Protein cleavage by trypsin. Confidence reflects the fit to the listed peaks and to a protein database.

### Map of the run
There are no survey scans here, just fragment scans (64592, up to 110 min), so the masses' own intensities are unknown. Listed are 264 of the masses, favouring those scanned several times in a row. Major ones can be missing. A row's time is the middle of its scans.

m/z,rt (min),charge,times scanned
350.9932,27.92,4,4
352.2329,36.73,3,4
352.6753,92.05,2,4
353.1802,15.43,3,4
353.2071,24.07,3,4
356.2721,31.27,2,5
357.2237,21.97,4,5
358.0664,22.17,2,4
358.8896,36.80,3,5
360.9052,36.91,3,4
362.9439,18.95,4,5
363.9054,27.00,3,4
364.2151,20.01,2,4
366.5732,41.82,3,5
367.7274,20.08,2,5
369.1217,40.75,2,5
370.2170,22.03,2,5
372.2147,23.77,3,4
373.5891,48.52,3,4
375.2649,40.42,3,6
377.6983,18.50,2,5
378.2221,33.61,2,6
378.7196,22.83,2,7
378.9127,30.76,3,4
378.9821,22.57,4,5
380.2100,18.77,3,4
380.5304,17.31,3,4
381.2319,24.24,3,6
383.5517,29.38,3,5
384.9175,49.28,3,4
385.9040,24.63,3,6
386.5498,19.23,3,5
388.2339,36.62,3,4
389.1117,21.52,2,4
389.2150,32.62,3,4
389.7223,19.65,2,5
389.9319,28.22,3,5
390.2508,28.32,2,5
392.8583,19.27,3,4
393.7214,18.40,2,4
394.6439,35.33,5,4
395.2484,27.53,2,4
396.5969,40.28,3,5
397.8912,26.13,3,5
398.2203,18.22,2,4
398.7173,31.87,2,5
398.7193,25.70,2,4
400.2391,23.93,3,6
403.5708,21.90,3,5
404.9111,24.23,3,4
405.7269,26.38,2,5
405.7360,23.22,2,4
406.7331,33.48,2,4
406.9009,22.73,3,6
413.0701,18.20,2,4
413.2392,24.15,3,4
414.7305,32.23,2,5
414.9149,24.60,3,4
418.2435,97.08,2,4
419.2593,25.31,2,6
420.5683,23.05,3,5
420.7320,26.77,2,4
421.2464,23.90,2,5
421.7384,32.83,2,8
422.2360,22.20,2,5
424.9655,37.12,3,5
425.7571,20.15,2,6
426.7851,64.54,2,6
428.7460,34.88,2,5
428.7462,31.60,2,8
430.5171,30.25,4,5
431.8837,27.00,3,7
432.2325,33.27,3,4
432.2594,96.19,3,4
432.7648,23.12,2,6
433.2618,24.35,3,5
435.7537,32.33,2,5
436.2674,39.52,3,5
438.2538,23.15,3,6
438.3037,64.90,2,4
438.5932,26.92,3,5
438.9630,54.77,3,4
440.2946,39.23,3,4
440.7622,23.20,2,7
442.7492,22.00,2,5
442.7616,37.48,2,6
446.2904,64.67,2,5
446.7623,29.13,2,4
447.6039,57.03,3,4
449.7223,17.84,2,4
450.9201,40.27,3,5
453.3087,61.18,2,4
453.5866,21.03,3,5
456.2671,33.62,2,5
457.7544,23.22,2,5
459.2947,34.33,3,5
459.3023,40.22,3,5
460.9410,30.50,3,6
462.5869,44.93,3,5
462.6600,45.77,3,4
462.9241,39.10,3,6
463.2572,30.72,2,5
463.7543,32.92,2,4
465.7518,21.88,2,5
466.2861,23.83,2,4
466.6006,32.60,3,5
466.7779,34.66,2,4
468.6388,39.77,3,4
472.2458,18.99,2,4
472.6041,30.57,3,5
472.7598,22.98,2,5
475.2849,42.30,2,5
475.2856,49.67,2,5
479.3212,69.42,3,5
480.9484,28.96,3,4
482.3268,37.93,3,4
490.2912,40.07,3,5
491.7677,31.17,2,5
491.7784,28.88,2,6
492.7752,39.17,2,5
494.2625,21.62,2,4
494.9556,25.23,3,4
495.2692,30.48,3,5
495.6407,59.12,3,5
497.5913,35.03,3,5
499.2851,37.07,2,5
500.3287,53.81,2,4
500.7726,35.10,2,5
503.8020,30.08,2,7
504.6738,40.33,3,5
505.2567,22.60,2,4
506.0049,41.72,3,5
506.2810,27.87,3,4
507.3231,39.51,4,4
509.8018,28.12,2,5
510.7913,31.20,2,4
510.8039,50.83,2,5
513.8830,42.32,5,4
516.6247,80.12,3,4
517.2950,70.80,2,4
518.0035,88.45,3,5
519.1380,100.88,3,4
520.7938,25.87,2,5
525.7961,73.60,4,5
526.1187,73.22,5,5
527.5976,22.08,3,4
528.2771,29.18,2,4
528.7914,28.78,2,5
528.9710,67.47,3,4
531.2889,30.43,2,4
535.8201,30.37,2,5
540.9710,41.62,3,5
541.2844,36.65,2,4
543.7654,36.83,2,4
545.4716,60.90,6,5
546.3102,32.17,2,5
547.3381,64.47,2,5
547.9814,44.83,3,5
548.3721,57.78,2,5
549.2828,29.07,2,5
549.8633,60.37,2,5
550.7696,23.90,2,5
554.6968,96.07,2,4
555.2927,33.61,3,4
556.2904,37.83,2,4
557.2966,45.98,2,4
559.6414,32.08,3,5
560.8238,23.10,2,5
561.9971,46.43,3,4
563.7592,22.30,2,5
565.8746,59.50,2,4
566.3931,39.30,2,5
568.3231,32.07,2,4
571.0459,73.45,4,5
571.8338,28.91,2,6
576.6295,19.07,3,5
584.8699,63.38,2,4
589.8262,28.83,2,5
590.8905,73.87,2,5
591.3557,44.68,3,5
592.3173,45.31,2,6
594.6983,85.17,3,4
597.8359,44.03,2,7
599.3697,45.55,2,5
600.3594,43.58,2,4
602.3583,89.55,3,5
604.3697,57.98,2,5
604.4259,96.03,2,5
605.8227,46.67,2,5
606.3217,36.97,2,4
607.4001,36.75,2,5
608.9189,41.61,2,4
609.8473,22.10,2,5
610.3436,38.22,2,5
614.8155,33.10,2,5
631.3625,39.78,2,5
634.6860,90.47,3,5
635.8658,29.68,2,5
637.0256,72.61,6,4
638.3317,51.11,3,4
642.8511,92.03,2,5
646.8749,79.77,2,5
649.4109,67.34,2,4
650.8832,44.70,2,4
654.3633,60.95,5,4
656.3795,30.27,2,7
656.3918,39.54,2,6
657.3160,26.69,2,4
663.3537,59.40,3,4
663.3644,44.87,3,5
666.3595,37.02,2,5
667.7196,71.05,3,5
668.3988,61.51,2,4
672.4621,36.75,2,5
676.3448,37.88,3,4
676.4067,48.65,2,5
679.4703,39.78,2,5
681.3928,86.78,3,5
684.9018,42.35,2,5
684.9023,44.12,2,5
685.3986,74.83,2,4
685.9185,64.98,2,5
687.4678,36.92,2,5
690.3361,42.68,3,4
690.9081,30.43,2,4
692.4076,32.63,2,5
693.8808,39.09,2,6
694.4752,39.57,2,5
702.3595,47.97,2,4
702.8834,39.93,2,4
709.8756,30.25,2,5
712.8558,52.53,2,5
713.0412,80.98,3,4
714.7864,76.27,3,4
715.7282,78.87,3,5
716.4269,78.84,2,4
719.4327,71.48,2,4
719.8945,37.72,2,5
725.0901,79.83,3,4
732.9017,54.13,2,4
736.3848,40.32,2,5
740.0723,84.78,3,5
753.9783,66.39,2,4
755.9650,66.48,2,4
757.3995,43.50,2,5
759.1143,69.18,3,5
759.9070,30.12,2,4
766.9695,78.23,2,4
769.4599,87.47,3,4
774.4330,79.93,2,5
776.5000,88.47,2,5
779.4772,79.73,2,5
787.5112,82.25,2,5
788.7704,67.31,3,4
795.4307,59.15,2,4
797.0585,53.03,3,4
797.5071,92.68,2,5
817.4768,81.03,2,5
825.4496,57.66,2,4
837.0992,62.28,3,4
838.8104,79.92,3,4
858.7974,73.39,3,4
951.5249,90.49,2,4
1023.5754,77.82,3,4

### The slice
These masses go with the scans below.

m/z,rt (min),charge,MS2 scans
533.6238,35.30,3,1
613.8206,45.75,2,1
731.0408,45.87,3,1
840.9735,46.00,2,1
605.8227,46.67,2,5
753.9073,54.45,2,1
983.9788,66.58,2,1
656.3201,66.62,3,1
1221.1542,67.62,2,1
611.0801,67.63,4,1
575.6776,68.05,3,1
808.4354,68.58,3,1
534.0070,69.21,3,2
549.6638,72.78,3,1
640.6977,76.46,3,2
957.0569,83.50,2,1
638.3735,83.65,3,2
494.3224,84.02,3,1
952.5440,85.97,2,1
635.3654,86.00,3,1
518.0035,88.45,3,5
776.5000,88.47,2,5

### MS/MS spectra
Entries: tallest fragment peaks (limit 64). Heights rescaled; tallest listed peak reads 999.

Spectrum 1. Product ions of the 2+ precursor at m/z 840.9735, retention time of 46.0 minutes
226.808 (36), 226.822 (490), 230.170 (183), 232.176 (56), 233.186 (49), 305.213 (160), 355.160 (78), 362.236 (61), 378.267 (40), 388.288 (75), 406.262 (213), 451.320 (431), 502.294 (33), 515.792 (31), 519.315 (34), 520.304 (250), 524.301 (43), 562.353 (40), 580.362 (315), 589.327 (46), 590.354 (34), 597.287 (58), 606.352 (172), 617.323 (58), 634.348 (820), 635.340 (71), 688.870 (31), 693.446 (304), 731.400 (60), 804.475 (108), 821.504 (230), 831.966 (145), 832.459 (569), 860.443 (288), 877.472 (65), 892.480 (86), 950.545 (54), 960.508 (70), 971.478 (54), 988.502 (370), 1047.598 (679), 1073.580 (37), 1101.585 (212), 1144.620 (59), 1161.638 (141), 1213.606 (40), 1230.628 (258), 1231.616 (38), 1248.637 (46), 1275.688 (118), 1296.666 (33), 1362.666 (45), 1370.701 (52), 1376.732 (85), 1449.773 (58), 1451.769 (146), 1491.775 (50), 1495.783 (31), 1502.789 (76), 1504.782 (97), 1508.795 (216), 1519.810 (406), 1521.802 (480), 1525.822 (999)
Top candidate: [TMTpro]-TNNPEQLEK[TMTpro]
Est. probability: 0.99
Other candidates: none
Fragment ions:
226.808 36 n/a
226.822 490 n/a
230.170 183 n/a
232.176 56 n/a
233.186 49 n/a
305.213 160 intact tag
355.160 78 internal PEQ
362.236 61 n/a
378.267 40 a1
388.288 75 n/a
406.262 213 b1
451.320 431 y1
502.294 33 b2-H2O
515.792 31 y6-NH3^2
519.315 34 n/a
520.304 250 b2
524.301 43 y6^2
562.353 40 y2-H2O
580.362 315 y2
589.327 46 n/a
590.354 34 n/a
597.287 58 internal PEQLE
606.352 172 a3
617.323 58 b3-NH3
634.348 820 b3
635.340 71 n/a
688.870 31 n/a
693.446 304 y3
731.400 60 b4
804.475 108 y4-NH3
821.504 230 y4
831.966 145 p-H2O^2
832.459 569 p-NH3^2
860.443 288 b5
877.472 65 n/a
892.480 86 n/a
950.545 54 y5
960.508 70 a6
971.478 54 b6-NH3
988.502 370 b6
1047.598 679 y6
1073.580 37 n/a
1101.585 212 b7
1144.620 59 y7-NH3
1161.638 141 y7
1213.606 40 b8-NH3
1230.628 258 b8
1231.616 38 n/a
1248.637 46 n/a
1275.688 118 y8
1296.666 33 n/a
1362.666 45 n/a
1370.701 52 n/a
1376.732 85 n/a
1449.773 58 n/a
1451.769 146 n/a
1491.775 50 n/a
1495.783 31 n/a
1502.789 76 n/a
1504.782 97 n/a
1508.795 216 n/a
1519.810 406 n/a
1521.802 480 n/a
1525.822 999 n/a

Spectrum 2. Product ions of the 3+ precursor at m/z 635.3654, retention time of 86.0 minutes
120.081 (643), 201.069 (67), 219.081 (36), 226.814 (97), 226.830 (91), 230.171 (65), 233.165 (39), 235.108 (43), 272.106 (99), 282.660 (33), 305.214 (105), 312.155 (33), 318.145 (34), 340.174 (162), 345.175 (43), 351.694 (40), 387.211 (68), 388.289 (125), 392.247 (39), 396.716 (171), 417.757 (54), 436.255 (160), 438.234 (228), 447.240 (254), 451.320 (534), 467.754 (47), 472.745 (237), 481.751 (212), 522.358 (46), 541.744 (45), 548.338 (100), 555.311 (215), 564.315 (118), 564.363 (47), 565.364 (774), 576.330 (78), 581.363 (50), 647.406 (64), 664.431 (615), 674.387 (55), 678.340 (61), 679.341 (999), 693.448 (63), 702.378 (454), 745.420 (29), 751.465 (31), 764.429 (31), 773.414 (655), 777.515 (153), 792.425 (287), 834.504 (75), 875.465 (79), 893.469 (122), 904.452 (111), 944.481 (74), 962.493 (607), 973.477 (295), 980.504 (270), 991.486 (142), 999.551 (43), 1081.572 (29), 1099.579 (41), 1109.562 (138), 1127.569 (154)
Top candidate: [TMTpro]-MQDLTSFIVNK[TMTpro]
Est. probability: 0.99
Other candidates: none
Fragment ions:
120.081 643 imm F
201.069 67 n/a
219.081 36 n/a
226.814 97 n/a
226.830 91 n/a
230.171 65 n/a
233.165 39 n/a
235.108 43 internal SF
272.106 99 n/a
282.660 33 n/a
305.214 105 intact tag
312.155 33 n/a
318.145 34 n/a
340.174 162 n/a
345.175 43 n/a
351.694 40 n/a
387.211 68 n/a
388.289 125 n/a
392.247 39 n/a
396.716 171 n/a
417.757 54 n/a
436.255 160 b1
438.234 228 n/a
447.240 254 n/a
451.320 534 y1
467.754 47 n/a
472.745 237 n/a
481.751 212 n/a
522.358 46 n/a
541.744 45 n/a
548.338 100 y2-NH3
555.311 215 n/a
564.315 118 b2
564.363 47 n/a
565.364 774 y2
576.330 78 n/a
581.363 50 n/a
647.406 64 y3-NH3
664.431 615 y3
674.387 55 n/a
678.340 61 n/a
679.341 999 b3
693.448 63 n/a
702.378 454 n/a
745.420 29 n/a
751.465 31 n/a
764.429 31 a4
773.414 655 n/a
777.515 153 y4
792.425 287 b4
834.504 75 n/a
875.465 79 b5-H2O
893.469 122 b5
904.452 111 n/a
944.481 74 n/a
962.493 607 b6-H2O
973.477 295 n/a
980.504 270 b6
991.486 142 n/a
999.551 43 n/a
1081.572 29 n/a
1099.579 41 a7
1109.562 138 b7-H2O
1127.569 154 b7

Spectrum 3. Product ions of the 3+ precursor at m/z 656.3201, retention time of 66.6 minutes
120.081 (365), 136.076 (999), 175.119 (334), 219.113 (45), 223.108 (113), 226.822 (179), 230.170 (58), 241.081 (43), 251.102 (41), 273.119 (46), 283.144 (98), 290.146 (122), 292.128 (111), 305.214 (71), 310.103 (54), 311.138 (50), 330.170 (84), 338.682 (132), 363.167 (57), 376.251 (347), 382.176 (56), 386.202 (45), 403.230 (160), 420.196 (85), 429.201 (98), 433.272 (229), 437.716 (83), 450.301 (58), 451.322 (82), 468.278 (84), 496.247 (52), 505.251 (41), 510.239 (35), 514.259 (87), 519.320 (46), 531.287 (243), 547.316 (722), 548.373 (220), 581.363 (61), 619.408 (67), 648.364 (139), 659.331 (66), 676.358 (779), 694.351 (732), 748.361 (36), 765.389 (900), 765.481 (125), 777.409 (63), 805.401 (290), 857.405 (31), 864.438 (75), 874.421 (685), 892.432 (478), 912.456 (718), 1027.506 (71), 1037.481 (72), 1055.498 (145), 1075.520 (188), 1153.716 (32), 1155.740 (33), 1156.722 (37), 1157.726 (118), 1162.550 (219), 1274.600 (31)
Top candidate: [TMTpro]-AGNEESYFAYQLDR
Est. probability: 0.99
Other candidates: none
Fragment ions:
120.081 365 imm F
136.076 999 imm Y
175.119 334 y1
219.113 45 internal FA
223.108 113 internal SY-CO
226.822 179 n/a
230.170 58 n/a
241.081 43 n/a
251.102 41 internal SY
273.119 46 y2-NH3
283.144 98 internal YF-CO
290.146 122 y2
292.128 111 internal YQ
305.214 71 intact tag
310.103 54 n/a
311.138 50 internal YF
330.170 84 n/a
338.682 132 n/a
363.167 57 internal AYQ
376.251 347 b1
382.176 56 internal YFA
386.202 45 y3-NH3
403.230 160 y3
420.196 85 n/a
429.201 98 n/a
433.272 229 b2
437.716 83 n/a
450.301 58 n/a
451.322 82 n/a
468.278 84 n/a
496.247 52 n/a
505.251 41 n/a
510.239 35 n/a
514.259 87 y4-NH3
519.320 46 a3
531.287 243 y4
547.316 722 b3
548.373 220 n/a
581.363 61 n/a
619.408 67 n/a
648.364 139 a4
659.331 66 b4-NH3
676.358 779 b4
694.351 732 y5
748.361 36 y6-NH3
765.389 900 y6
765.481 125 n/a
777.409 63 a5
805.401 290 b5
857.405 31 n/a
864.438 75 a6
874.421 685 b6-H2O
892.432 478 b6
912.456 718 y7
1027.506 71 a7
1037.481 72 b7-H2O
1055.498 145 b7
1075.520 188 y8
1153.716 32 n/a
1155.740 33 n/a
1156.722 37 n/a
1157.726 118 n/a
1162.550 219 y9
1274.600 31 n/a

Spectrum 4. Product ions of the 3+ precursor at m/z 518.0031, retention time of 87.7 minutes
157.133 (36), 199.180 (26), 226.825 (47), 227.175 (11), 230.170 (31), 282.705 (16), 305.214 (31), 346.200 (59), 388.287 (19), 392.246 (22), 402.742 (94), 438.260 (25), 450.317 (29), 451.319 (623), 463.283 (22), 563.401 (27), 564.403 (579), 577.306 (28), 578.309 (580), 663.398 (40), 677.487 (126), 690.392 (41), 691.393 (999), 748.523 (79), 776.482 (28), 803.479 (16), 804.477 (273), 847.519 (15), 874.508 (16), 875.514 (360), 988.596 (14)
Top candidate: [TMTpro]-SADLLAILK[TMTpro]
Est. probability: 0.99
Other candidates: none
Fragment ions:
157.133 36 n/a
199.180 26 internal LL-CO
226.825 47 n/a
227.175 11 internal LL
230.170 31 n/a
282.705 16 y2^2
305.214 31 intact tag
346.200 59 n/a
388.287 19 n/a
392.246 22 b1
402.742 94 n/a
438.260 25 n/a
450.317 29 n/a
451.319 623 y1
463.283 22 b2
563.401 27 n/a
564.403 579 y2
577.306 28 n/a
578.309 580 b3
663.398 40 a4
677.487 126 y3
690.392 41 n/a
691.393 999 b4
748.523 79 y4
776.482 28 a5
803.479 16 n/a
804.477 273 b5
847.519 15 a6
874.508 16 n/a
875.514 360 b6
988.596 14 b7

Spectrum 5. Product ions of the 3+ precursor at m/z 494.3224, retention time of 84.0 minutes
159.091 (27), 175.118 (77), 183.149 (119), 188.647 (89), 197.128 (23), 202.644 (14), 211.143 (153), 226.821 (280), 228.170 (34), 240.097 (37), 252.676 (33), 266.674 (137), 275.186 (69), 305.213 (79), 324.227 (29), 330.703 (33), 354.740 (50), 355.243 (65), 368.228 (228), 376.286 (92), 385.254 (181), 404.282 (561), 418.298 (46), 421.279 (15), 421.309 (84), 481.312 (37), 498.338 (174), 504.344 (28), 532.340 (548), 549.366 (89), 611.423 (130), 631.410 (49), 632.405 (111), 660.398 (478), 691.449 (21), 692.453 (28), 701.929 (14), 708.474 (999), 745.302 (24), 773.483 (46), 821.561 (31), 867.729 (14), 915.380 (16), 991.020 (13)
Top candidate: [TMTpro]-VQQLPLLPLR
Est. probability: 0.99
Other candidates: none
Fragment ions:
159.091 27 n/a
175.118 77 y1
183.149 119 internal LP-CO
188.647 89 n/a
197.128 23 n/a
202.644 14 n/a
211.143 153 internal LP
226.821 280 n/a
228.170 34 n/a
240.097 37 n/a
252.676 33 n/a
266.674 137 n/a
275.186 69 n/a
305.213 79 intact tag
324.227 29 internal LPL
330.703 33 n/a
354.740 50 y6^2
355.243 65 n/a
368.228 228 y3-NH3
376.286 92 a1
385.254 181 y3
404.282 561 b1
418.298 46 n/a
421.279 15 internal PLLP
421.309 84 n/a
481.312 37 y4-NH3
498.338 174 y4
504.344 28 a2
532.340 548 b2
549.366 89 n/a
611.423 130 y5
631.410 49 n/a
632.405 111 a3
660.398 478 b3
691.449 21 y6-NH3
692.453 28 n/a
701.929 14 n/a
708.474 999 y6
745.302 24 n/a
773.483 46 b4
821.561 31 y7
867.729 14 n/a
915.380 16 n/a
991.020 13 n/a

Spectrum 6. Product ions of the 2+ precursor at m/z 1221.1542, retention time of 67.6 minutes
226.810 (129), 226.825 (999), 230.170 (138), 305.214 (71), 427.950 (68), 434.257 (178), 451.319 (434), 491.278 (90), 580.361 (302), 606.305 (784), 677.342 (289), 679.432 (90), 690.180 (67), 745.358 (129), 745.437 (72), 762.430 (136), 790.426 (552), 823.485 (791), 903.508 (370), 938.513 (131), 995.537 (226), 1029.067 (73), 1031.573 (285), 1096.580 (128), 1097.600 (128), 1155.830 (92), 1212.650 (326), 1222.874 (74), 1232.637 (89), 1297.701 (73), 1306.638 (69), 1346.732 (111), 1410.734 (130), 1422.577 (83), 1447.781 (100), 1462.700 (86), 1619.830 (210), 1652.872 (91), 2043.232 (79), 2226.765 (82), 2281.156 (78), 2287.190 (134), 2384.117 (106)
Top candidate: [TMTpro]-EGDALLQGGSLTGN[Deamidated]GSVEK[TMTpro]
Est. probability: 0.99
Other candidates: none
Fragment ions:
226.810 129 n/a
226.825 999 n/a
230.170 138 n/a
305.214 71 intact tag
427.950 68 n/a
434.257 178 b1
451.319 434 y1
491.278 90 b2
580.361 302 y2
606.305 784 b3
677.342 289 b4
679.432 90 y3
690.180 67 n/a
745.358 129 n/a
745.437 72 n/a
762.430 136 a5
790.426 552 b5
823.485 791 y5
903.508 370 b6
938.513 131 y6
995.537 226 y7
1029.067 73 n/a
1031.573 285 b7
1096.580 128 y8
1097.600 128 n/a
1155.830 92 n/a
1212.650 326 p-NH3^2
1222.874 74 n/a
1232.637 89 b10
1297.701 73 n/a
1306.638 69 n/a
1346.732 111 n/a
1410.734 130 y12
1422.577 83 n/a
1447.781 100 n/a
1462.700 86 n/a
1619.830 210 n/a
1652.872 91 n/a
2043.232 79 n/a
2226.765 82 n/a
2281.156 78 n/a
2287.190 134 n/a
2384.117 106 n/a

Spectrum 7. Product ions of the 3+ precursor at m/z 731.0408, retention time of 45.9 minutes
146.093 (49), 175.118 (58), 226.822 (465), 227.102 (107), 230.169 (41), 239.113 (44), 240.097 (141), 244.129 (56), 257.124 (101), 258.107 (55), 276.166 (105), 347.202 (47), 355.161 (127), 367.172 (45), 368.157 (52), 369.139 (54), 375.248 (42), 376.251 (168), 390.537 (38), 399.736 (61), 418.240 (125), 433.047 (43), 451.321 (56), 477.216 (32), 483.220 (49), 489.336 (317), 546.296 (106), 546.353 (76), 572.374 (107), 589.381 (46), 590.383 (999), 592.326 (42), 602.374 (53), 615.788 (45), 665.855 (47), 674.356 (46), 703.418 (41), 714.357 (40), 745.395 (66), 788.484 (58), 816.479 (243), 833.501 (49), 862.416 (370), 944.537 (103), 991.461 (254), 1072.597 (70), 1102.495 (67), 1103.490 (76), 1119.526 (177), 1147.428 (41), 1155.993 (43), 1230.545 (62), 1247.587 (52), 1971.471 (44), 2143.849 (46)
Top candidate: [TMTpro]-ALTPEQQQEMGQQAATR
Est. probability: 0.99
Other candidates: none
Fragment ions:
146.093 49 n/a
175.118 58 y1
226.822 465 n/a
227.102 107 internal PE
230.169 41 n/a
239.113 44 n/a
240.097 141 internal EQ-H2O
244.129 56 internal AAT
257.124 101 internal QQ
258.107 55 internal EQ
276.166 105 y2
347.202 47 y3
355.161 127 internal PEQ
367.172 45 n/a
368.157 52 n/a
369.139 54 n/a
375.248 42 n/a
376.251 168 b1
390.537 38 n/a
399.736 61 n/a
418.240 125 y4
433.047 43 n/a
451.321 56 n/a
477.216 32 n/a
483.220 49 internal PEQQ
489.336 317 b2
546.296 106 y5
546.353 76 n/a
572.374 107 b3-H2O
589.381 46 n/a
590.383 999 b3
592.326 42 n/a
602.374 53 n/a
615.788 45 n/a
665.855 47 n/a
674.356 46 y6
703.418 41 n/a
714.357 40 y7-NH3
745.395 66 n/a
788.484 58 a5
816.479 243 b5
833.501 49 n/a
862.416 370 y8
944.537 103 b6
991.461 254 y9
1072.597 70 b7
1102.495 67 y10-NH3
1103.490 76 y10-NH3+i
1119.526 177 y10
1147.428 41 n/a
1155.993 43 n/a
1230.545 62 y11-NH3
1247.587 52 y11
1971.471 44 n/a
2143.849 46 n/a

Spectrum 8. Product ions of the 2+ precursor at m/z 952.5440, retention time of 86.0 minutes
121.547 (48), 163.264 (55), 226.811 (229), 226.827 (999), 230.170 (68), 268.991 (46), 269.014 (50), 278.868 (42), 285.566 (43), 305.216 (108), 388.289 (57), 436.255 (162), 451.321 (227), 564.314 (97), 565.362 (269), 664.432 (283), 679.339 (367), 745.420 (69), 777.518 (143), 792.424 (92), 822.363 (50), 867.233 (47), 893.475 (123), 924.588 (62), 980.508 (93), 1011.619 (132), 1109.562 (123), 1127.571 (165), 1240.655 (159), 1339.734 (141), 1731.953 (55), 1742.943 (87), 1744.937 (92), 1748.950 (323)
The same neutral mass as scan 2, in a different charge state and at about the same time. The peaks in common include that scan's b4, b5, b6, b7, y1, y2, y3 and y4.
Top candidate: [TMTpro]-MQDLTSFIVNK[TMTpro]
Est. probability: 0.99
Other candidates: none
Fragment ions:
121.547 48 n/a
163.264 55 n/a
226.811 229 n/a
226.827 999 n/a
230.170 68 n/a
268.991 46 n/a
269.014 50 n/a
278.868 42 n/a
285.566 43 n/a
305.216 108 intact tag
388.289 57 n/a
436.255 162 b1
451.321 227 y1
564.314 97 b2
565.362 269 y2
664.432 283 y3
679.339 367 b3
745.420 69 n/a
777.518 143 y4
792.424 92 b4
822.363 50 n/a
867.233 47 n/a
893.475 123 b5
924.588 62 y5
980.508 93 b6
1011.619 132 y6
1109.562 123 b7-H2O
1127.571 165 b7
1240.655 159 b8
1339.734 141 b9
1731.953 55 n/a
1742.943 87 n/a
1744.937 92 n/a
1748.950 323 n/a

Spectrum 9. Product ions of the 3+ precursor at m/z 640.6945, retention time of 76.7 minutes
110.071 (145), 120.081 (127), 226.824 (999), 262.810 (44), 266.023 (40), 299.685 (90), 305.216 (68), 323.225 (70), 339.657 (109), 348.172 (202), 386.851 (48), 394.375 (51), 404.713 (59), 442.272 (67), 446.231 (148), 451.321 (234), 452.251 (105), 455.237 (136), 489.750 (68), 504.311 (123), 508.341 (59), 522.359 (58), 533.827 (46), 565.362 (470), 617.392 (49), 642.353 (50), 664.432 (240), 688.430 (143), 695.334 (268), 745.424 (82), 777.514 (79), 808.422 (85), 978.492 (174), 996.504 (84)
Compared with scan 2, this peptide measures about 15.99 Da heavier. Recurring here: that scan's y1, y2, y3 and y4. Moved by the same mass: that scan's b1 to 452.251, b3 to 695.334, b4 to 808.422, b6 to 996.504.
Top candidate: [TMTpro]-M[Oxidation]QDLTSFIVNK[TMTpro]
Est. probability: 0.99
Other candidates: none
Fragment ions:
110.071 145 n/a
120.081 127 imm F
226.824 999 n/a
262.810 44 n/a
266.023 40 n/a
299.685 90 n/a
305.216 68 intact tag
323.225 70 n/a
339.657 109 n/a
348.172 202 n/a
386.851 48 n/a
394.375 51 n/a
404.713 59 n/a
442.272 67 n/a
446.231 148 n/a
451.321 234 y1
452.251 105 b1
455.237 136 n/a
489.750 68 n/a
504.311 123 n/a
508.341 59 n/a
522.359 58 n/a
533.827 46 n/a
565.362 470 y2
617.392 49 n/a
642.353 50 n/a
664.432 240 y3
688.430 143 n/a
695.334 268 b3
745.424 82 n/a
777.514 79 y4
808.422 85 b4
978.492 174 b6-H2O
996.504 84 b6

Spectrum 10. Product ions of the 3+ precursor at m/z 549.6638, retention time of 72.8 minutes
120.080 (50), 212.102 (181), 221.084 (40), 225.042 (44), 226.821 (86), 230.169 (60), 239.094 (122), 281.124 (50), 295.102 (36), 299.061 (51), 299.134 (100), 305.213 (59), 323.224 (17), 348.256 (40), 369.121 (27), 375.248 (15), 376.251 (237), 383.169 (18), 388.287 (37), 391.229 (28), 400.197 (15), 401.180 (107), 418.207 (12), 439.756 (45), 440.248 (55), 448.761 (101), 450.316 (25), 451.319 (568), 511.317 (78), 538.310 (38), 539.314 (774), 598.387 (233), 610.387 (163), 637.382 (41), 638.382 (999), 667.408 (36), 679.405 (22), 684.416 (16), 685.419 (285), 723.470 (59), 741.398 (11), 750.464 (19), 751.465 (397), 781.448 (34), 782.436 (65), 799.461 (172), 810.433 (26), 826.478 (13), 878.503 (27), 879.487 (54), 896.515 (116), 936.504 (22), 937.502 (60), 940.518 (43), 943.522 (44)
Top candidate: [TMTpro]-AYVLPNSFK[TMTpro]
Est. probability: 0.99
Other candidates: none
Fragment ions:
120.080 50 imm F
212.102 181 internal PN
221.084 40 n/a
225.042 44 n/a
226.821 86 n/a
230.169 60 n/a
239.094 122 n/a
281.124 50 internal PNS-H2O
295.102 36 n/a
299.061 51 n/a
299.134 100 internal PNS
305.213 59 intact tag
323.224 17 n/a
348.256 40 a1
369.121 27 n/a
375.248 15 n/a
376.251 237 b1
383.169 18 n/a
388.287 37 n/a
391.229 28 y4-H2O^2
400.197 15 n/a
401.180 107 n/a
418.207 12 n/a
439.756 45 y5-H2O^2
440.248 55 y5-NH3^2
448.761 101 y5^2
450.316 25 n/a
451.319 568 y1
511.317 78 a2
538.310 38 n/a
539.314 774 b2
598.387 233 y2
610.387 163 a3
637.382 41 n/a
638.382 999 b3
667.408 36 y3-H2O
679.405 22 n/a
684.416 16 n/a
685.419 285 y3
723.470 59 a4
741.398 11 n/a
750.464 19 n/a
751.465 397 b4
781.448 34 y4-H2O
782.436 65 y4-NH3
799.461 172 y4
810.433 26 n/a
826.478 13 n/a
878.503 27 y5-H2O
879.487 54 y5-NH3
896.515 116 y5
936.504 22 n/a
937.502 60 n/a
940.518 43 n/a
943.522 44 n/a

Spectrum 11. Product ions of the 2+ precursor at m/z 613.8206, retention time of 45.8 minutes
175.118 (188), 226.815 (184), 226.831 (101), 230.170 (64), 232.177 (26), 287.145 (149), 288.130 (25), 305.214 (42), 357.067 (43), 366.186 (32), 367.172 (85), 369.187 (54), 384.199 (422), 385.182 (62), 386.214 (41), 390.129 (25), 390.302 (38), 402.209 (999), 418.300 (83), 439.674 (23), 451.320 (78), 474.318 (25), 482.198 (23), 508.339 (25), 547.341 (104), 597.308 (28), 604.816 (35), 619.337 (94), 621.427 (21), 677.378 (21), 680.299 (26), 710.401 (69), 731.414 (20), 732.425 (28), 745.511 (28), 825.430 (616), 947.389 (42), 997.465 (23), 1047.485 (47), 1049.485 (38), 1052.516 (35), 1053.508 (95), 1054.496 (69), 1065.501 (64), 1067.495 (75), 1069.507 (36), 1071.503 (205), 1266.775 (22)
Top candidate: [TMTpro]-LEYDP[Oxidation]NR
Est. probability: 0.25
Other candidates: [TMTpro]-IEYDP[Oxidation]NR [0.25]
The sequence fits with Ile and with Leu.
Fragment ions for the first candidate:
175.118 188 y1
226.815 184 n/a
226.831 101 n/a
230.170 64 n/a
232.177 26 n/a
287.145 149 n/a
288.130 25 n/a
305.214 42 intact tag
357.067 43 n/a
366.186 32 n/a
367.172 85 n/a
369.187 54 n/a
384.199 422 y3-H2O
385.182 62 y3-NH3
386.214 41 n/a
390.129 25 n/a
390.302 38 a1
402.209 999 y3
418.300 83 b1
439.674 23 n/a
451.320 78 n/a
474.318 25 n/a
482.198 23 n/a
508.339 25 n/a
547.341 104 b2
597.308 28 n/a
604.816 35 p-H2O^2
619.337 94 n/a
621.427 21 n/a
677.378 21 n/a
680.299 26 y5
710.401 69 b3
731.414 20 n/a
732.425 28 n/a
745.511 28 n/a
825.430 616 b4
947.389 42 n/a
997.465 23 n/a
1047.485 47 n/a
1049.485 38 n/a
1052.516 35 b6
1053.508 95 n/a
1054.496 69 n/a
1065.501 64 n/a
1067.495 75 n/a
1069.507 36 n/a
1071.503 205 n/a
1266.775 22 n/a

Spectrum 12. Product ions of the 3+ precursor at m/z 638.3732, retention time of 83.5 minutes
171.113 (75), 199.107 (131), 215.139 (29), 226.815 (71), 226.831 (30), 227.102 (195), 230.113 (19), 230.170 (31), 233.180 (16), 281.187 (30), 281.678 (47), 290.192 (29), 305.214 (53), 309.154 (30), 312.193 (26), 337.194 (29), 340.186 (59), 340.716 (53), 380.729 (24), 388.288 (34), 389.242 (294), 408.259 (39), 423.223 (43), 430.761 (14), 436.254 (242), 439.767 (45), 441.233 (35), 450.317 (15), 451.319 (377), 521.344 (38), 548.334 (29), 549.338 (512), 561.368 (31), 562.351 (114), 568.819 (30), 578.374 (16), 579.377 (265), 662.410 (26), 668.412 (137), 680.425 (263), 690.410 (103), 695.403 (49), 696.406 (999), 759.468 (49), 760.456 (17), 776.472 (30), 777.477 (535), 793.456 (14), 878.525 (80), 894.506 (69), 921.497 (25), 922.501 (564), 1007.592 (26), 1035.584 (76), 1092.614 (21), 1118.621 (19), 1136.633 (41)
Top candidate: [TMTpro]-MLFPEITPTQK[TMTpro]
Est. probability: 0.99
Other candidates: none
Fragment ions:
171.113 75 internal TP-CO
199.107 131 internal TP
215.139 29 internal IT
226.815 71 n/a
226.831 30 n/a
227.102 195 internal PE
230.113 19 internal TQ
230.170 31 n/a
233.180 16 n/a
281.187 30 n/a
281.678 47 y2-NH3^2
290.192 29 y2^2
305.214 53 intact tag
309.154 30 n/a
312.193 26 internal ITP
337.194 29 n/a
340.186 59 internal PEI
340.716 53 y3^2
380.729 24 y4-NH3^2
388.288 34 n/a
389.242 294 y4^2
408.259 39 a1
423.223 43 n/a
430.761 14 y5-H2O^2
436.254 242 b1
439.767 45 y5^2
441.233 35 internal PEIT
450.317 15 n/a
451.319 377 y1
521.344 38 a2
548.334 29 n/a
549.338 512 b2
561.368 31 y2-H2O
562.351 114 y2-NH3
568.819 30 n/a
578.374 16 n/a
579.377 265 y2
662.410 26 y3-H2O
668.412 137 a3
680.425 263 y3
690.410 103 n/a
695.403 49 n/a
696.406 999 b3
759.468 49 y4-H2O
760.456 17 y4-NH3
776.472 30 n/a
777.477 535 y4
793.456 14 b4
878.525 80 y5
894.506 69 a5
921.497 25 n/a
922.501 564 b5
1007.592 26 a6
1035.584 76 b6
1092.614 21 n/a
1118.621 19 b7-H2O
1136.633 41 b7

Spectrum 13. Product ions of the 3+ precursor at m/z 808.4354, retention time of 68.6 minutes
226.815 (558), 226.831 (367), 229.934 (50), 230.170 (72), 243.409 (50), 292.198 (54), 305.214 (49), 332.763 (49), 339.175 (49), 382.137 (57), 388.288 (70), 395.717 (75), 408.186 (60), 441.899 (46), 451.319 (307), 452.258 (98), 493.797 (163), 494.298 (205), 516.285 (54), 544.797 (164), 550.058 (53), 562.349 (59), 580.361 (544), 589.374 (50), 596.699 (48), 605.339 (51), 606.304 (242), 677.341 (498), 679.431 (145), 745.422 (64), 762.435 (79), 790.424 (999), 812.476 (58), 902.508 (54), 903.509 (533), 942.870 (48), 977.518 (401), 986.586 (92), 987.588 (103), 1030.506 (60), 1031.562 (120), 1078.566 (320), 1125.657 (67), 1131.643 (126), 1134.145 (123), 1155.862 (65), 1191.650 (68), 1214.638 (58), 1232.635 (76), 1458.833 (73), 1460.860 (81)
Against scan 6, the neutral mass is about 18.01 Da lighter. Shared peaks include that scan's b4, b5, b6, b7, b10, y1, y2 and y3. Moved by the same mass: that scan's y7 to 977.518, y8 to 1078.566.
Top candidate: [TMTpro]-EGDALLQGGSLTGN[Ammonia-loss]GSVEK[TMTpro]
Est. probability: 0.70
Other candidates: none
Fragment ions:
226.815 558 n/a
226.831 367 n/a
229.934 50 n/a
230.170 72 n/a
243.409 50 n/a
292.198 54 n/a
305.214 49 intact tag
332.763 49 n/a
339.175 49 n/a
382.137 57 n/a
388.288 70 n/a
395.717 75 n/a
408.186 60 n/a
441.899 46 n/a
451.319 307 y1
452.258 98 n/a
493.797 163 n/a
494.298 205 n/a
516.285 54 n/a
544.797 164 n/a
550.058 53 n/a
562.349 59 y2-H2O
580.361 544 y2
589.374 50 n/a
596.699 48 n/a
605.339 51 n/a
606.304 242 b3
677.341 498 b4
679.431 145 y3
745.422 64 n/a
762.435 79 n/a
790.424 999 b5
812.476 58 n/a
902.508 54 n/a
903.509 533 b6
942.870 48 n/a
977.518 401 y7
986.586 92 n/a
987.588 103 n/a
1030.506 60 n/a
1031.562 120 b7
1078.566 320 y8
1125.657 67 n/a
1131.643 126 n/a
1134.145 123 n/a
1155.862 65 n/a
1191.650 68 y9
1214.638 58 b10-H2O
1232.635 76 b10
1458.833 73 n/a
1460.860 81 n/a

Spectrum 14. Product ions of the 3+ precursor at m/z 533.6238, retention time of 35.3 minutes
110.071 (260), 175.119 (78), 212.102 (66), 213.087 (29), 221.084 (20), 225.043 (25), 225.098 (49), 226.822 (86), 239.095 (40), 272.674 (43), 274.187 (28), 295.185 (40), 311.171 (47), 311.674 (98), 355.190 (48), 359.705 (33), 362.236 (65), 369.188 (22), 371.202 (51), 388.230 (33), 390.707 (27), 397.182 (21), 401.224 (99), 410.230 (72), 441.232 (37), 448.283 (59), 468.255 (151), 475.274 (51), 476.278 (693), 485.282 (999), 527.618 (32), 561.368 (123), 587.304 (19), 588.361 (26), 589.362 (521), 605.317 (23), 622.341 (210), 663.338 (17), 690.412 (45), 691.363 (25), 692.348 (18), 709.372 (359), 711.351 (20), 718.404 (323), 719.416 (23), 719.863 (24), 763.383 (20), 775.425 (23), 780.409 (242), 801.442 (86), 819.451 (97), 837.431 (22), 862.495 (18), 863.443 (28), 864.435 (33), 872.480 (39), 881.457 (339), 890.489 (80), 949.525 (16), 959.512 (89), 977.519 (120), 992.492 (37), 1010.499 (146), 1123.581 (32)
Top candidate: [TMTpro]-GNLETASHPNVR
Est. probability: 0.99
Other candidates: none
Fragment ions:
110.071 260 imm H
175.119 78 y1
212.102 66 internal PN
213.087 29 n/a
221.084 20 n/a
225.043 25 n/a
225.098 49 internal SH
226.822 86 n/a
239.095 40 n/a
272.674 43 n/a
274.187 28 y2
295.185 40 n/a
311.171 47 internal PNV
311.674 98 y5^2
355.190 48 y6^2
359.705 33 n/a
362.236 65 b1
369.188 22 n/a
371.202 51 y3-NH3
388.230 33 y3
390.707 27 y7^2
397.182 21 internal TASH
401.224 99 n/a
410.230 72 n/a
441.232 37 y8^2
448.283 59 a2
468.255 151 y4-NH3
475.274 51 n/a
476.278 693 b2
485.282 999 y4
527.618 32 p-H2O^3
561.368 123 a3
587.304 19 n/a
588.361 26 n/a
589.362 521 b3
605.317 23 y5-NH3
622.341 210 y5
663.338 17 b10^2
690.412 45 a4
691.363 25 y6-H2O
692.348 18 y6-NH3
709.372 359 y6
711.351 20 n/a
718.404 323 b4
719.416 23 n/a
719.863 24 n/a
763.383 20 y7-NH3
775.425 23 n/a
780.409 242 y7
801.442 86 b5-H2O
819.451 97 b5
837.431 22 n/a
862.495 18 a6
863.443 28 y8-H2O
864.435 33 y8-NH3
872.480 39 b6-H2O
881.457 339 y8
890.489 80 b6
949.525 16 a7
959.512 89 b7-H2O
977.519 120 b7
992.492 37 y9-H2O
1010.499 146 y9
1123.581 32 y10

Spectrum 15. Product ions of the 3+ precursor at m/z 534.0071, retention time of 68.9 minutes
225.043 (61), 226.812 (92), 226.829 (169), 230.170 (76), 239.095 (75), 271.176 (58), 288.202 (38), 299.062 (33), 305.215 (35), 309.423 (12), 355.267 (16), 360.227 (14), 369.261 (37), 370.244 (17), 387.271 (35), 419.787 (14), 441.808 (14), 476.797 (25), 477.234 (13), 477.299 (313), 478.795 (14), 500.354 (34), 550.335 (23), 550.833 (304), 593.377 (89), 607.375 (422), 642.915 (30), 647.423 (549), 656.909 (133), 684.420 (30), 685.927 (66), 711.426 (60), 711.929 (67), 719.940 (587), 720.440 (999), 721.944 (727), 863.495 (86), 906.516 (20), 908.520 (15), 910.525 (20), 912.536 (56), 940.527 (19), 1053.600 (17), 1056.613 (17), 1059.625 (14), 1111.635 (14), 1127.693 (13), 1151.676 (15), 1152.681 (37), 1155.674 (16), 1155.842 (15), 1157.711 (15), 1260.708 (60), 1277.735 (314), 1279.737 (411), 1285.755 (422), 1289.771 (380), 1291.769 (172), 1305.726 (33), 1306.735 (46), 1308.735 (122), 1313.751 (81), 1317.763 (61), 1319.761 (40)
Top candidate: [TMTpro]-K[TMTpro]TDFLVLR
Est. probability: 0.99
Other candidates: none
Fragment ions:
225.043 61 n/a
226.812 92 n/a
226.829 169 n/a
230.170 76 n/a
239.095 75 n/a
271.176 58 y2-NH3
288.202 38 y2
299.062 33 n/a
305.215 35 intact tag
309.423 12 n/a
355.267 16 n/a
360.227 14 internal FLV
369.261 37 b1^2
370.244 17 y3-NH3
387.271 35 y3
419.787 14 b2^2
441.808 14 n/a
476.797 25 n/a
477.234 13 internal TDFL
477.299 313 b3^2
478.795 14 n/a
500.354 34 y4
550.335 23 n/a
550.833 304 b4^2
593.377 89 n/a
607.375 422 b5^2
642.915 30 n/a
647.423 549 y5
656.909 133 b6^2
684.420 30 n/a
685.927 66 n/a
711.426 60 n/a
711.929 67 n/a
719.940 587 n/a
720.440 999 n/a
721.944 727 n/a
863.495 86 y7
906.516 20 n/a
908.520 15 n/a
910.525 20 n/a
912.536 56 n/a
940.527 19 n/a
1053.600 17 n/a
1056.613 17 n/a
1059.625 14 n/a
1111.635 14 n/a
1127.693 13 n/a
1151.676 15 n/a
1152.681 37 n/a
1155.674 16 n/a
1155.842 15 n/a
1157.711 15 n/a
1260.708 60 n/a
1277.735 314 n/a
1279.737 411 n/a
1285.755 422 n/a
1289.771 380 n/a
1291.769 172 n/a
1305.726 33 n/a
1306.735 46 n/a
1308.735 122 n/a
1313.751 81 n/a
1317.763 61 n/a
1319.761 40 n/a

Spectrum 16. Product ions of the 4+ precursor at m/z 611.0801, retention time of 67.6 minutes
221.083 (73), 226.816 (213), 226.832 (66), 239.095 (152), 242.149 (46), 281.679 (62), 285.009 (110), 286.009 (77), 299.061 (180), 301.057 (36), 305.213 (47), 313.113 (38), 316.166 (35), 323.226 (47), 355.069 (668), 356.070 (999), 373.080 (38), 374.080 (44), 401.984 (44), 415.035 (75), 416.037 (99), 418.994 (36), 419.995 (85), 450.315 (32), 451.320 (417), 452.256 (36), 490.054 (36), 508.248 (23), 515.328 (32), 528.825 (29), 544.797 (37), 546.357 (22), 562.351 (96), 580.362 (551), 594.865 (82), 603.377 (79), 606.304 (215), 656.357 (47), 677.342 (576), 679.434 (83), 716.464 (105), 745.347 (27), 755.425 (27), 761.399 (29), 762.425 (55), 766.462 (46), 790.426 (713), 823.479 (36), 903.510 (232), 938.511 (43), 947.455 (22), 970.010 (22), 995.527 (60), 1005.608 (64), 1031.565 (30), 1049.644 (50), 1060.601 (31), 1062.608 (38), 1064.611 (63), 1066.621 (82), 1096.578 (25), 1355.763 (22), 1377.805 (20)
The same neutral mass as scan 6, in a different charge state and at about the same time. Shared peaks include that scan's b7, y1, y2, y3, y5, y6, y7 and y8.
Top candidate: [TMTpro]-EGDALLQGGSLTGN[Deamidated]GSVEK[TMTpro]
Est. probability: 0.98
Other candidates: none
Fragment ions:
221.083 73 n/a
226.816 213 n/a
226.832 66 n/a
239.095 152 n/a
242.149 46 internal LQ
281.679 62 y2-H2O^2
285.009 110 n/a
286.009 77 n/a
299.061 180 n/a
301.057 36 n/a
305.213 47 intact tag
313.113 38 n/a
316.166 35 n/a
323.226 47 n/a
355.069 668 n/a
356.070 999 n/a
373.080 38 n/a
374.080 44 n/a
401.984 44 n/a
415.035 75 n/a
416.037 99 n/a
418.994 36 n/a
419.995 85 n/a
450.315 32 n/a
451.320 417 y1
452.256 36 n/a
490.054 36 n/a
508.248 23 n/a
515.328 32 n/a
528.825 29 n/a
544.797 37 n/a
546.357 22 n/a
562.351 96 y2-H2O
580.362 551 y2
594.865 82 n/a
603.377 79 n/a
606.304 215 b3
656.357 47 n/a
677.342 576 b4
679.434 83 y3
716.464 105 n/a
745.347 27 n/a
755.425 27 n/a
761.399 29 n/a
762.425 55 n/a
766.462 46 y4
790.426 713 b5
823.479 36 y5
903.510 232 b6
938.511 43 y6
947.455 22 n/a
970.010 22 n/a
995.527 60 y7
1005.608 64 n/a
1031.565 30 b7
1049.644 50 n/a
1060.601 31 n/a
1062.608 38 n/a
1064.611 63 n/a
1066.621 82 n/a
1096.578 25 y8
1355.763 22 n/a
1377.805 20 n/a

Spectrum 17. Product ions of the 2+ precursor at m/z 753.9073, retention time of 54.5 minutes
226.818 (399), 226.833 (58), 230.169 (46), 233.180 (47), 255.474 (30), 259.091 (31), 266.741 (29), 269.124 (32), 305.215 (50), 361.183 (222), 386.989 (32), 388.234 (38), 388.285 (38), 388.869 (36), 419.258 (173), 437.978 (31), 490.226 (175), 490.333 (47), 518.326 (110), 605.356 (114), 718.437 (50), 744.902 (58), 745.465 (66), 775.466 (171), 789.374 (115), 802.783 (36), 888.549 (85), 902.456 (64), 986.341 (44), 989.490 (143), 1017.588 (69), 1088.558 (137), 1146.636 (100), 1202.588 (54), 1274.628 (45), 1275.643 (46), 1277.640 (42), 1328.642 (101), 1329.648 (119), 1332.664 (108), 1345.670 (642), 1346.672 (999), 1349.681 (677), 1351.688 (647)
Top candidate: [TMTpro]-NVSLGIEEGER
Est. probability: 0.99
Other candidates: none
Fragment ions:
226.818 399 n/a
226.833 58 n/a
230.169 46 n/a
233.180 47 n/a
255.474 30 n/a
259.091 31 n/a
266.741 29 n/a
269.124 32 n/a
305.215 50 intact tag
361.183 222 y3
386.989 32 n/a
388.234 38 n/a
388.285 38 n/a
388.869 36 n/a
419.258 173 b1
437.978 31 n/a
490.226 175 y4
490.333 47 a2
518.326 110 b2
605.356 114 b3
718.437 50 b4
744.902 58 p-H2O^2
745.465 66 n/a
775.466 171 b5
789.374 115 y7
802.783 36 n/a
888.549 85 b6
902.456 64 y8
986.341 44 n/a
989.490 143 y9
1017.588 69 b7
1088.558 137 y10
1146.636 100 b8
1202.588 54 n/a
1274.628 45 n/a
1275.643 46 n/a
1277.640 42 n/a
1328.642 101 n/a
1329.648 119 n/a
1332.664 108 n/a
1345.670 642 n/a
1346.672 999 n/a
1349.681 677 n/a
1351.688 647 n/a

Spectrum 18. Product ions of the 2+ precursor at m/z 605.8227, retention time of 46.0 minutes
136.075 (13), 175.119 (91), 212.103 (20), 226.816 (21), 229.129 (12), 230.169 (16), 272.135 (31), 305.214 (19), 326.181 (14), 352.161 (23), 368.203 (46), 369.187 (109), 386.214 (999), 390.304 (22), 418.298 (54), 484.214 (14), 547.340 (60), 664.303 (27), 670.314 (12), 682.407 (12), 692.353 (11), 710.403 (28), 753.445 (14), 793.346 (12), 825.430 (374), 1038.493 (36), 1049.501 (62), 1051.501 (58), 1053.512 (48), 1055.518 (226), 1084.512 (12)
Top candidate: [TMTpro]-LEYDPNR
Est. probability: 0.50
Other candidates: [TMTpro]-IEYDPNR [0.50]
The sequence fits with Ile and with Leu.
Fragment ions for the first candidate:
136.075 13 imm Y
175.119 91 y1
212.103 20 internal PN
226.816 21 n/a
229.129 12 n/a
230.169 16 n/a
272.135 31 y2-NH3
305.214 19 intact tag
326.181 14 n/a
352.161 23 n/a
368.203 46 y3-H2O
369.187 109 y3-NH3
386.214 999 y3
390.304 22 a1
418.298 54 b1
484.214 14 y4-NH3
547.340 60 b2
664.303 27 y5
670.314 12 n/a
682.407 12 a3
692.353 11 n/a
710.403 28 b3
753.445 14 n/a
793.346 12 y6
825.430 374 b4
1038.493 36 n/a
1049.501 62 n/a
1051.501 58 n/a
1053.512 48 n/a
1055.518 226 n/a
1084.512 12 n/a

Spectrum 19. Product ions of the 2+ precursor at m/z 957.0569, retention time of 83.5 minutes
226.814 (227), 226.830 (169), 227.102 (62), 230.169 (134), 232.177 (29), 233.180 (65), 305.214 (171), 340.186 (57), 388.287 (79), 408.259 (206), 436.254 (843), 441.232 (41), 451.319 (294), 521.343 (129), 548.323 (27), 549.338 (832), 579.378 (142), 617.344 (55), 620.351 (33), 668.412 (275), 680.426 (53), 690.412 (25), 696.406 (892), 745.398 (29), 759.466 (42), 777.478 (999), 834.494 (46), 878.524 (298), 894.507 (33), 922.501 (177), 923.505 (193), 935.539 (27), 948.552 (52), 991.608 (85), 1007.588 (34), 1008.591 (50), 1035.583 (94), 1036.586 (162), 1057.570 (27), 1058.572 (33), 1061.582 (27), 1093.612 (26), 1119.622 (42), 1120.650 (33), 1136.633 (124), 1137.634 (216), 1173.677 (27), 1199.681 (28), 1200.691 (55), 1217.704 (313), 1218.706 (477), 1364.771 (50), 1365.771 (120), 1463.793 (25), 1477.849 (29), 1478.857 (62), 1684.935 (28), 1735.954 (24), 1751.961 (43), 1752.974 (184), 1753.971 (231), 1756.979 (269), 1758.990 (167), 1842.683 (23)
Same neutral mass as scan 12, in a different charge state and at about the same time. Shared peaks include that scan's b5, b6, b7, y1, y2, y3, y4 and y5.
Top candidate: [TMTpro]-MLFPEITPTQK[TMTpro]
Est. probability: 0.99
Other candidates: none
Fragment ions:
226.814 227 n/a
226.830 169 n/a
227.102 62 internal PE
230.169 134 n/a
232.177 29 n/a
233.180 65 n/a
305.214 171 intact tag
340.186 57 internal PEI
388.287 79 n/a
408.259 206 a1
436.254 843 b1
441.232 41 internal PEIT
451.319 294 y1
521.343 129 a2
548.323 27 n/a
549.338 832 b2
579.378 142 y2
617.344 55 n/a
620.351 33 n/a
668.412 275 a3
680.426 53 y3
690.412 25 n/a
696.406 892 b3
745.398 29 n/a
759.466 42 y4-H2O
777.478 999 y4
834.494 46 n/a
878.524 298 y5
894.507 33 a5
922.501 177 b5
923.505 193 b5+i
935.539 27 n/a
948.552 52 n/a
991.608 85 y6
1007.588 34 a6
1008.591 50 n/a
1035.583 94 b6
1036.586 162 n/a
1057.570 27 n/a
1058.572 33 n/a
1061.582 27 n/a
1093.612 26 n/a
1119.622 42 n/a
1120.650 33 y7
1136.633 124 b7
1137.634 216 n/a
1173.677 27 n/a
1199.681 28 n/a
1200.691 55 n/a
1217.704 313 y8
1218.706 477 n/a
1364.771 50 y9
1365.771 120 n/a
1463.793 25 n/a
1477.849 29 y10
1478.857 62 n/a
1684.935 28 n/a
1735.954 24 n/a
1751.961 43 n/a
1752.974 184 n/a
1753.971 231 n/a
1756.979 269 n/a
1758.990 167 n/a
1842.683 23 n/a

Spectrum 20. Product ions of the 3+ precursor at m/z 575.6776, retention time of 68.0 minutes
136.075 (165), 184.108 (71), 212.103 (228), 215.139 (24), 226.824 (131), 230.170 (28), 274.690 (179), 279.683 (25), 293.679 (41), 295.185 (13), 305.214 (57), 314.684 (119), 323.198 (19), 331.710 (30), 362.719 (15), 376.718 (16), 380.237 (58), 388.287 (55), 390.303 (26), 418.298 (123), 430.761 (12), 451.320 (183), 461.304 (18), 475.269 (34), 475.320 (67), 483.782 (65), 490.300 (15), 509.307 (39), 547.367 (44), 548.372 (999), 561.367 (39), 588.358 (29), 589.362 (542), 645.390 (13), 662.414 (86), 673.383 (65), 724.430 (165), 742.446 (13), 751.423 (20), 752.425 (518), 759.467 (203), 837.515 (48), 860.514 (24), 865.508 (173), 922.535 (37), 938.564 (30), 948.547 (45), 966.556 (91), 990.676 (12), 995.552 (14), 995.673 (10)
Top candidate: [TMTpro]-LGNYLTPNPK[TMTpro]
Est. probability: 0.99
Other candidates: none
Fragment ions:
136.075 165 imm Y
184.108 71 internal PN-CO
212.103 228 internal PN
215.139 24 internal LT
226.824 131 n/a
230.170 28 n/a
274.690 179 y2^2
279.683 25 n/a
293.679 41 n/a
295.185 13 n/a
305.214 57 intact tag
314.684 119 n/a
323.198 19 y3-NH3^2
331.710 30 y3^2
362.719 15 n/a
376.718 16 n/a
380.237 58 y4^2
388.287 55 n/a
390.303 26 a1
418.298 123 b1
430.761 12 y5^2
451.320 183 y1
461.304 18 n/a
475.269 34 n/a
475.320 67 b2
483.782 65 n/a
490.300 15 n/a
509.307 39 n/a
547.367 44 n/a
548.372 999 y2
561.367 39 a3
588.358 29 n/a
589.362 542 b3
645.390 13 y3-NH3
662.414 86 y3
673.383 65 n/a
724.430 165 a4
742.446 13 y4-NH3
751.423 20 n/a
752.425 518 b4
759.467 203 y4
837.515 48 a5
860.514 24 y5
865.508 173 b5
922.535 37 n/a
938.564 30 a6
948.547 45 b6-H2O
966.556 91 b6
990.676 12 n/a
995.552 14 n/a
995.673 10 n/a

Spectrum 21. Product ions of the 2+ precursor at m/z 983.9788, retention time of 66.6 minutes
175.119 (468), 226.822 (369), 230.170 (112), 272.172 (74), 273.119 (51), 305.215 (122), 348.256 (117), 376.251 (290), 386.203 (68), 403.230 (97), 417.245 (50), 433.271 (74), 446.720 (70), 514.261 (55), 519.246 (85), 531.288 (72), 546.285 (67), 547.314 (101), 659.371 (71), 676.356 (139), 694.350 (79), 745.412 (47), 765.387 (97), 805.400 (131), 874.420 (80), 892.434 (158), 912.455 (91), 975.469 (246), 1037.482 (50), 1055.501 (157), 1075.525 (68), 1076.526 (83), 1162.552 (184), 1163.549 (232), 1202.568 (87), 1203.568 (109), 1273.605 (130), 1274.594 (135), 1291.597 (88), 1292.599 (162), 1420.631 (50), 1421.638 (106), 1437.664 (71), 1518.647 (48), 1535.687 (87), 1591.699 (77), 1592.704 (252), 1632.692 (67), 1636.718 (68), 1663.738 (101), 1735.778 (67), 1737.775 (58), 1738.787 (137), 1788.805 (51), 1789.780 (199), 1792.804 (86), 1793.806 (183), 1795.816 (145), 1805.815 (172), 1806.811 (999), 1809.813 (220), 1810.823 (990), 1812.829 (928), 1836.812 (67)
The same neutral mass as scan 3, in a different charge state and at about the same time. Shared peaks include scan 3's y1, y3, y4, y5, y6, y7, y8 and y9.
Top candidate: [TMTpro]-AGNEESYFAYQLDR
Est. probability: 0.99
Other candidates: none
Fragment ions:
175.119 468 y1
226.822 369 n/a
230.170 112 n/a
272.172 74 n/a
273.119 51 y2-NH3
305.215 122 intact tag
348.256 117 a1
376.251 290 b1
386.203 68 y3-NH3
403.230 97 y3
417.245 50 n/a
433.271 74 b2
446.720 70 n/a
514.261 55 y4-NH3
519.246 85 n/a
531.288 72 y4
546.285 67 n/a
547.314 101 b3
659.371 71 n/a
676.356 139 b4
694.350 79 y5
745.412 47 n/a
765.387 97 y6
805.400 131 b5
874.420 80 b6-H2O
892.434 158 b6
912.455 91 y7
975.469 246 p-NH3^2
1037.482 50 b7-H2O
1055.501 157 b7
1075.525 68 y8
1076.526 83 y8+i
1162.552 184 y9
1163.549 232 y9+i
1202.568 87 b8
1203.568 109 b8+i
1273.605 130 b9
1274.594 135 n/a
1291.597 88 y10
1292.599 162 n/a
1420.631 50 y11
1421.638 106 n/a
1437.664 71 n/a
1518.647 48 n/a
1535.687 87 n/a
1591.699 77 y13
1592.704 252 n/a
1632.692 67 n/a
1636.718 68 n/a
1663.738 101 n/a
1735.778 67 n/a
1737.775 58 n/a
1738.787 137 n/a
1788.805 51 n/a
1789.780 199 n/a
1792.804 86 n/a
1793.806 183 n/a
1795.816 145 n/a
1805.815 172 n/a
1806.811 999 n/a
1809.813 220 n/a
1810.823 990 n/a
1812.829 928 n/a
1836.812 67 n/a

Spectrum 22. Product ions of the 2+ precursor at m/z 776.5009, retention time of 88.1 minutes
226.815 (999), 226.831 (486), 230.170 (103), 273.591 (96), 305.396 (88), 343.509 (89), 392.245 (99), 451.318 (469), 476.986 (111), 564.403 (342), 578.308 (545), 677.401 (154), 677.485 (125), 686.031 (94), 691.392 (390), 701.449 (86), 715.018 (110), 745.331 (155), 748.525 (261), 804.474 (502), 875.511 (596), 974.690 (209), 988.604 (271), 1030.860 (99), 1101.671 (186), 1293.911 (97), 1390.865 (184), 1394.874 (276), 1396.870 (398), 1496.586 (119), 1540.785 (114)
Same neutral mass as scan 4, in a different charge state and at about the same time. The peaks in common include scan 4's b4, b5, b6, b7, y1, y2, y3 and y4.
Top candidate: [TMTpro]-SADLLAILK[TMTpro]
Est. probability: 0.99
Other candidates: none
Fragment ions:
226.815 999 n/a
226.831 486 n/a
230.170 103 n/a
273.591 96 n/a
305.396 88 n/a
343.509 89 n/a
392.245 99 b1
451.318 469 y1
476.986 111 n/a
564.403 342 y2
578.308 545 b3
677.401 154 n/a
677.485 125 y3
686.031 94 n/a
691.392 390 b4
701.449 86 n/a
715.018 110 n/a
745.331 155 n/a
748.525 261 y4
804.474 502 b5
875.511 596 b6
974.690 209 y6
988.604 271 b7
1030.860 99 n/a
1101.671 186 b8
1293.911 97 n/a
1390.865 184 n/a
1394.874 276 n/a
1396.870 398 n/a
1496.586 119 n/a
1540.785 114 n/a

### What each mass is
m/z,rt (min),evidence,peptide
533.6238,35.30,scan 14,[TMTpro]-GNLETASHPNVR
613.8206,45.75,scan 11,[TMTpro]-LEYDP[Oxidation]NR (only a guess)
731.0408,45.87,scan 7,[TMTpro]-ALTPEQQQEMGQQAATR
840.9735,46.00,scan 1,[TMTpro]-TNNPEQLEK[TMTpro]
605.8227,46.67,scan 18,[TMTpro]-LEYDPNR (I or L uncertain)
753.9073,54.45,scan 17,[TMTpro]-NVSLGIEEGER
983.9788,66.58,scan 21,[TMTpro]-AGNEESYFAYQLDR
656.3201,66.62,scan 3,[TMTpro]-AGNEESYFAYQLDR
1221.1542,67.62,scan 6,[TMTpro]-EGDALLQGGSLTGN[Deamidated]GSVEK[TMTpro]
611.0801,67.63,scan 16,[TMTpro]-EGDALLQGGSLTGN[Deamidated]GSVEK[TMTpro]
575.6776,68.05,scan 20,[TMTpro]-LGNYLTPNPK[TMTpro]
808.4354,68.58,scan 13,[TMTpro]-EGDALLQGGSLTGN[Ammonia-loss]GSVEK[TMTpro] (uncertain)
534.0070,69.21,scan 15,[TMTpro]-K[TMTpro]TDFLVLR
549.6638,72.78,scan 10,[TMTpro]-AYVLPNSFK[TMTpro]
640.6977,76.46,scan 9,[TMTpro]-M[Oxidation]QDLTSFIVNK[TMTpro]
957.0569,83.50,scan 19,[TMTpro]-MLFPEITPTQK[TMTpro]
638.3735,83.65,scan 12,[TMTpro]-MLFPEITPTQK[TMTpro]
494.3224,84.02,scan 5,[TMTpro]-VQQLPLLPLR
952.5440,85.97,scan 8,[TMTpro]-MQDLTSFIVNK[TMTpro]
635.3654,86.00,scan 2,[TMTpro]-MQDLTSFIVNK[TMTpro]
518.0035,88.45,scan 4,[TMTpro]-SADLLAILK[TMTpro]
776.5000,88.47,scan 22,[TMTpro]-SADLLAILK[TMTpro]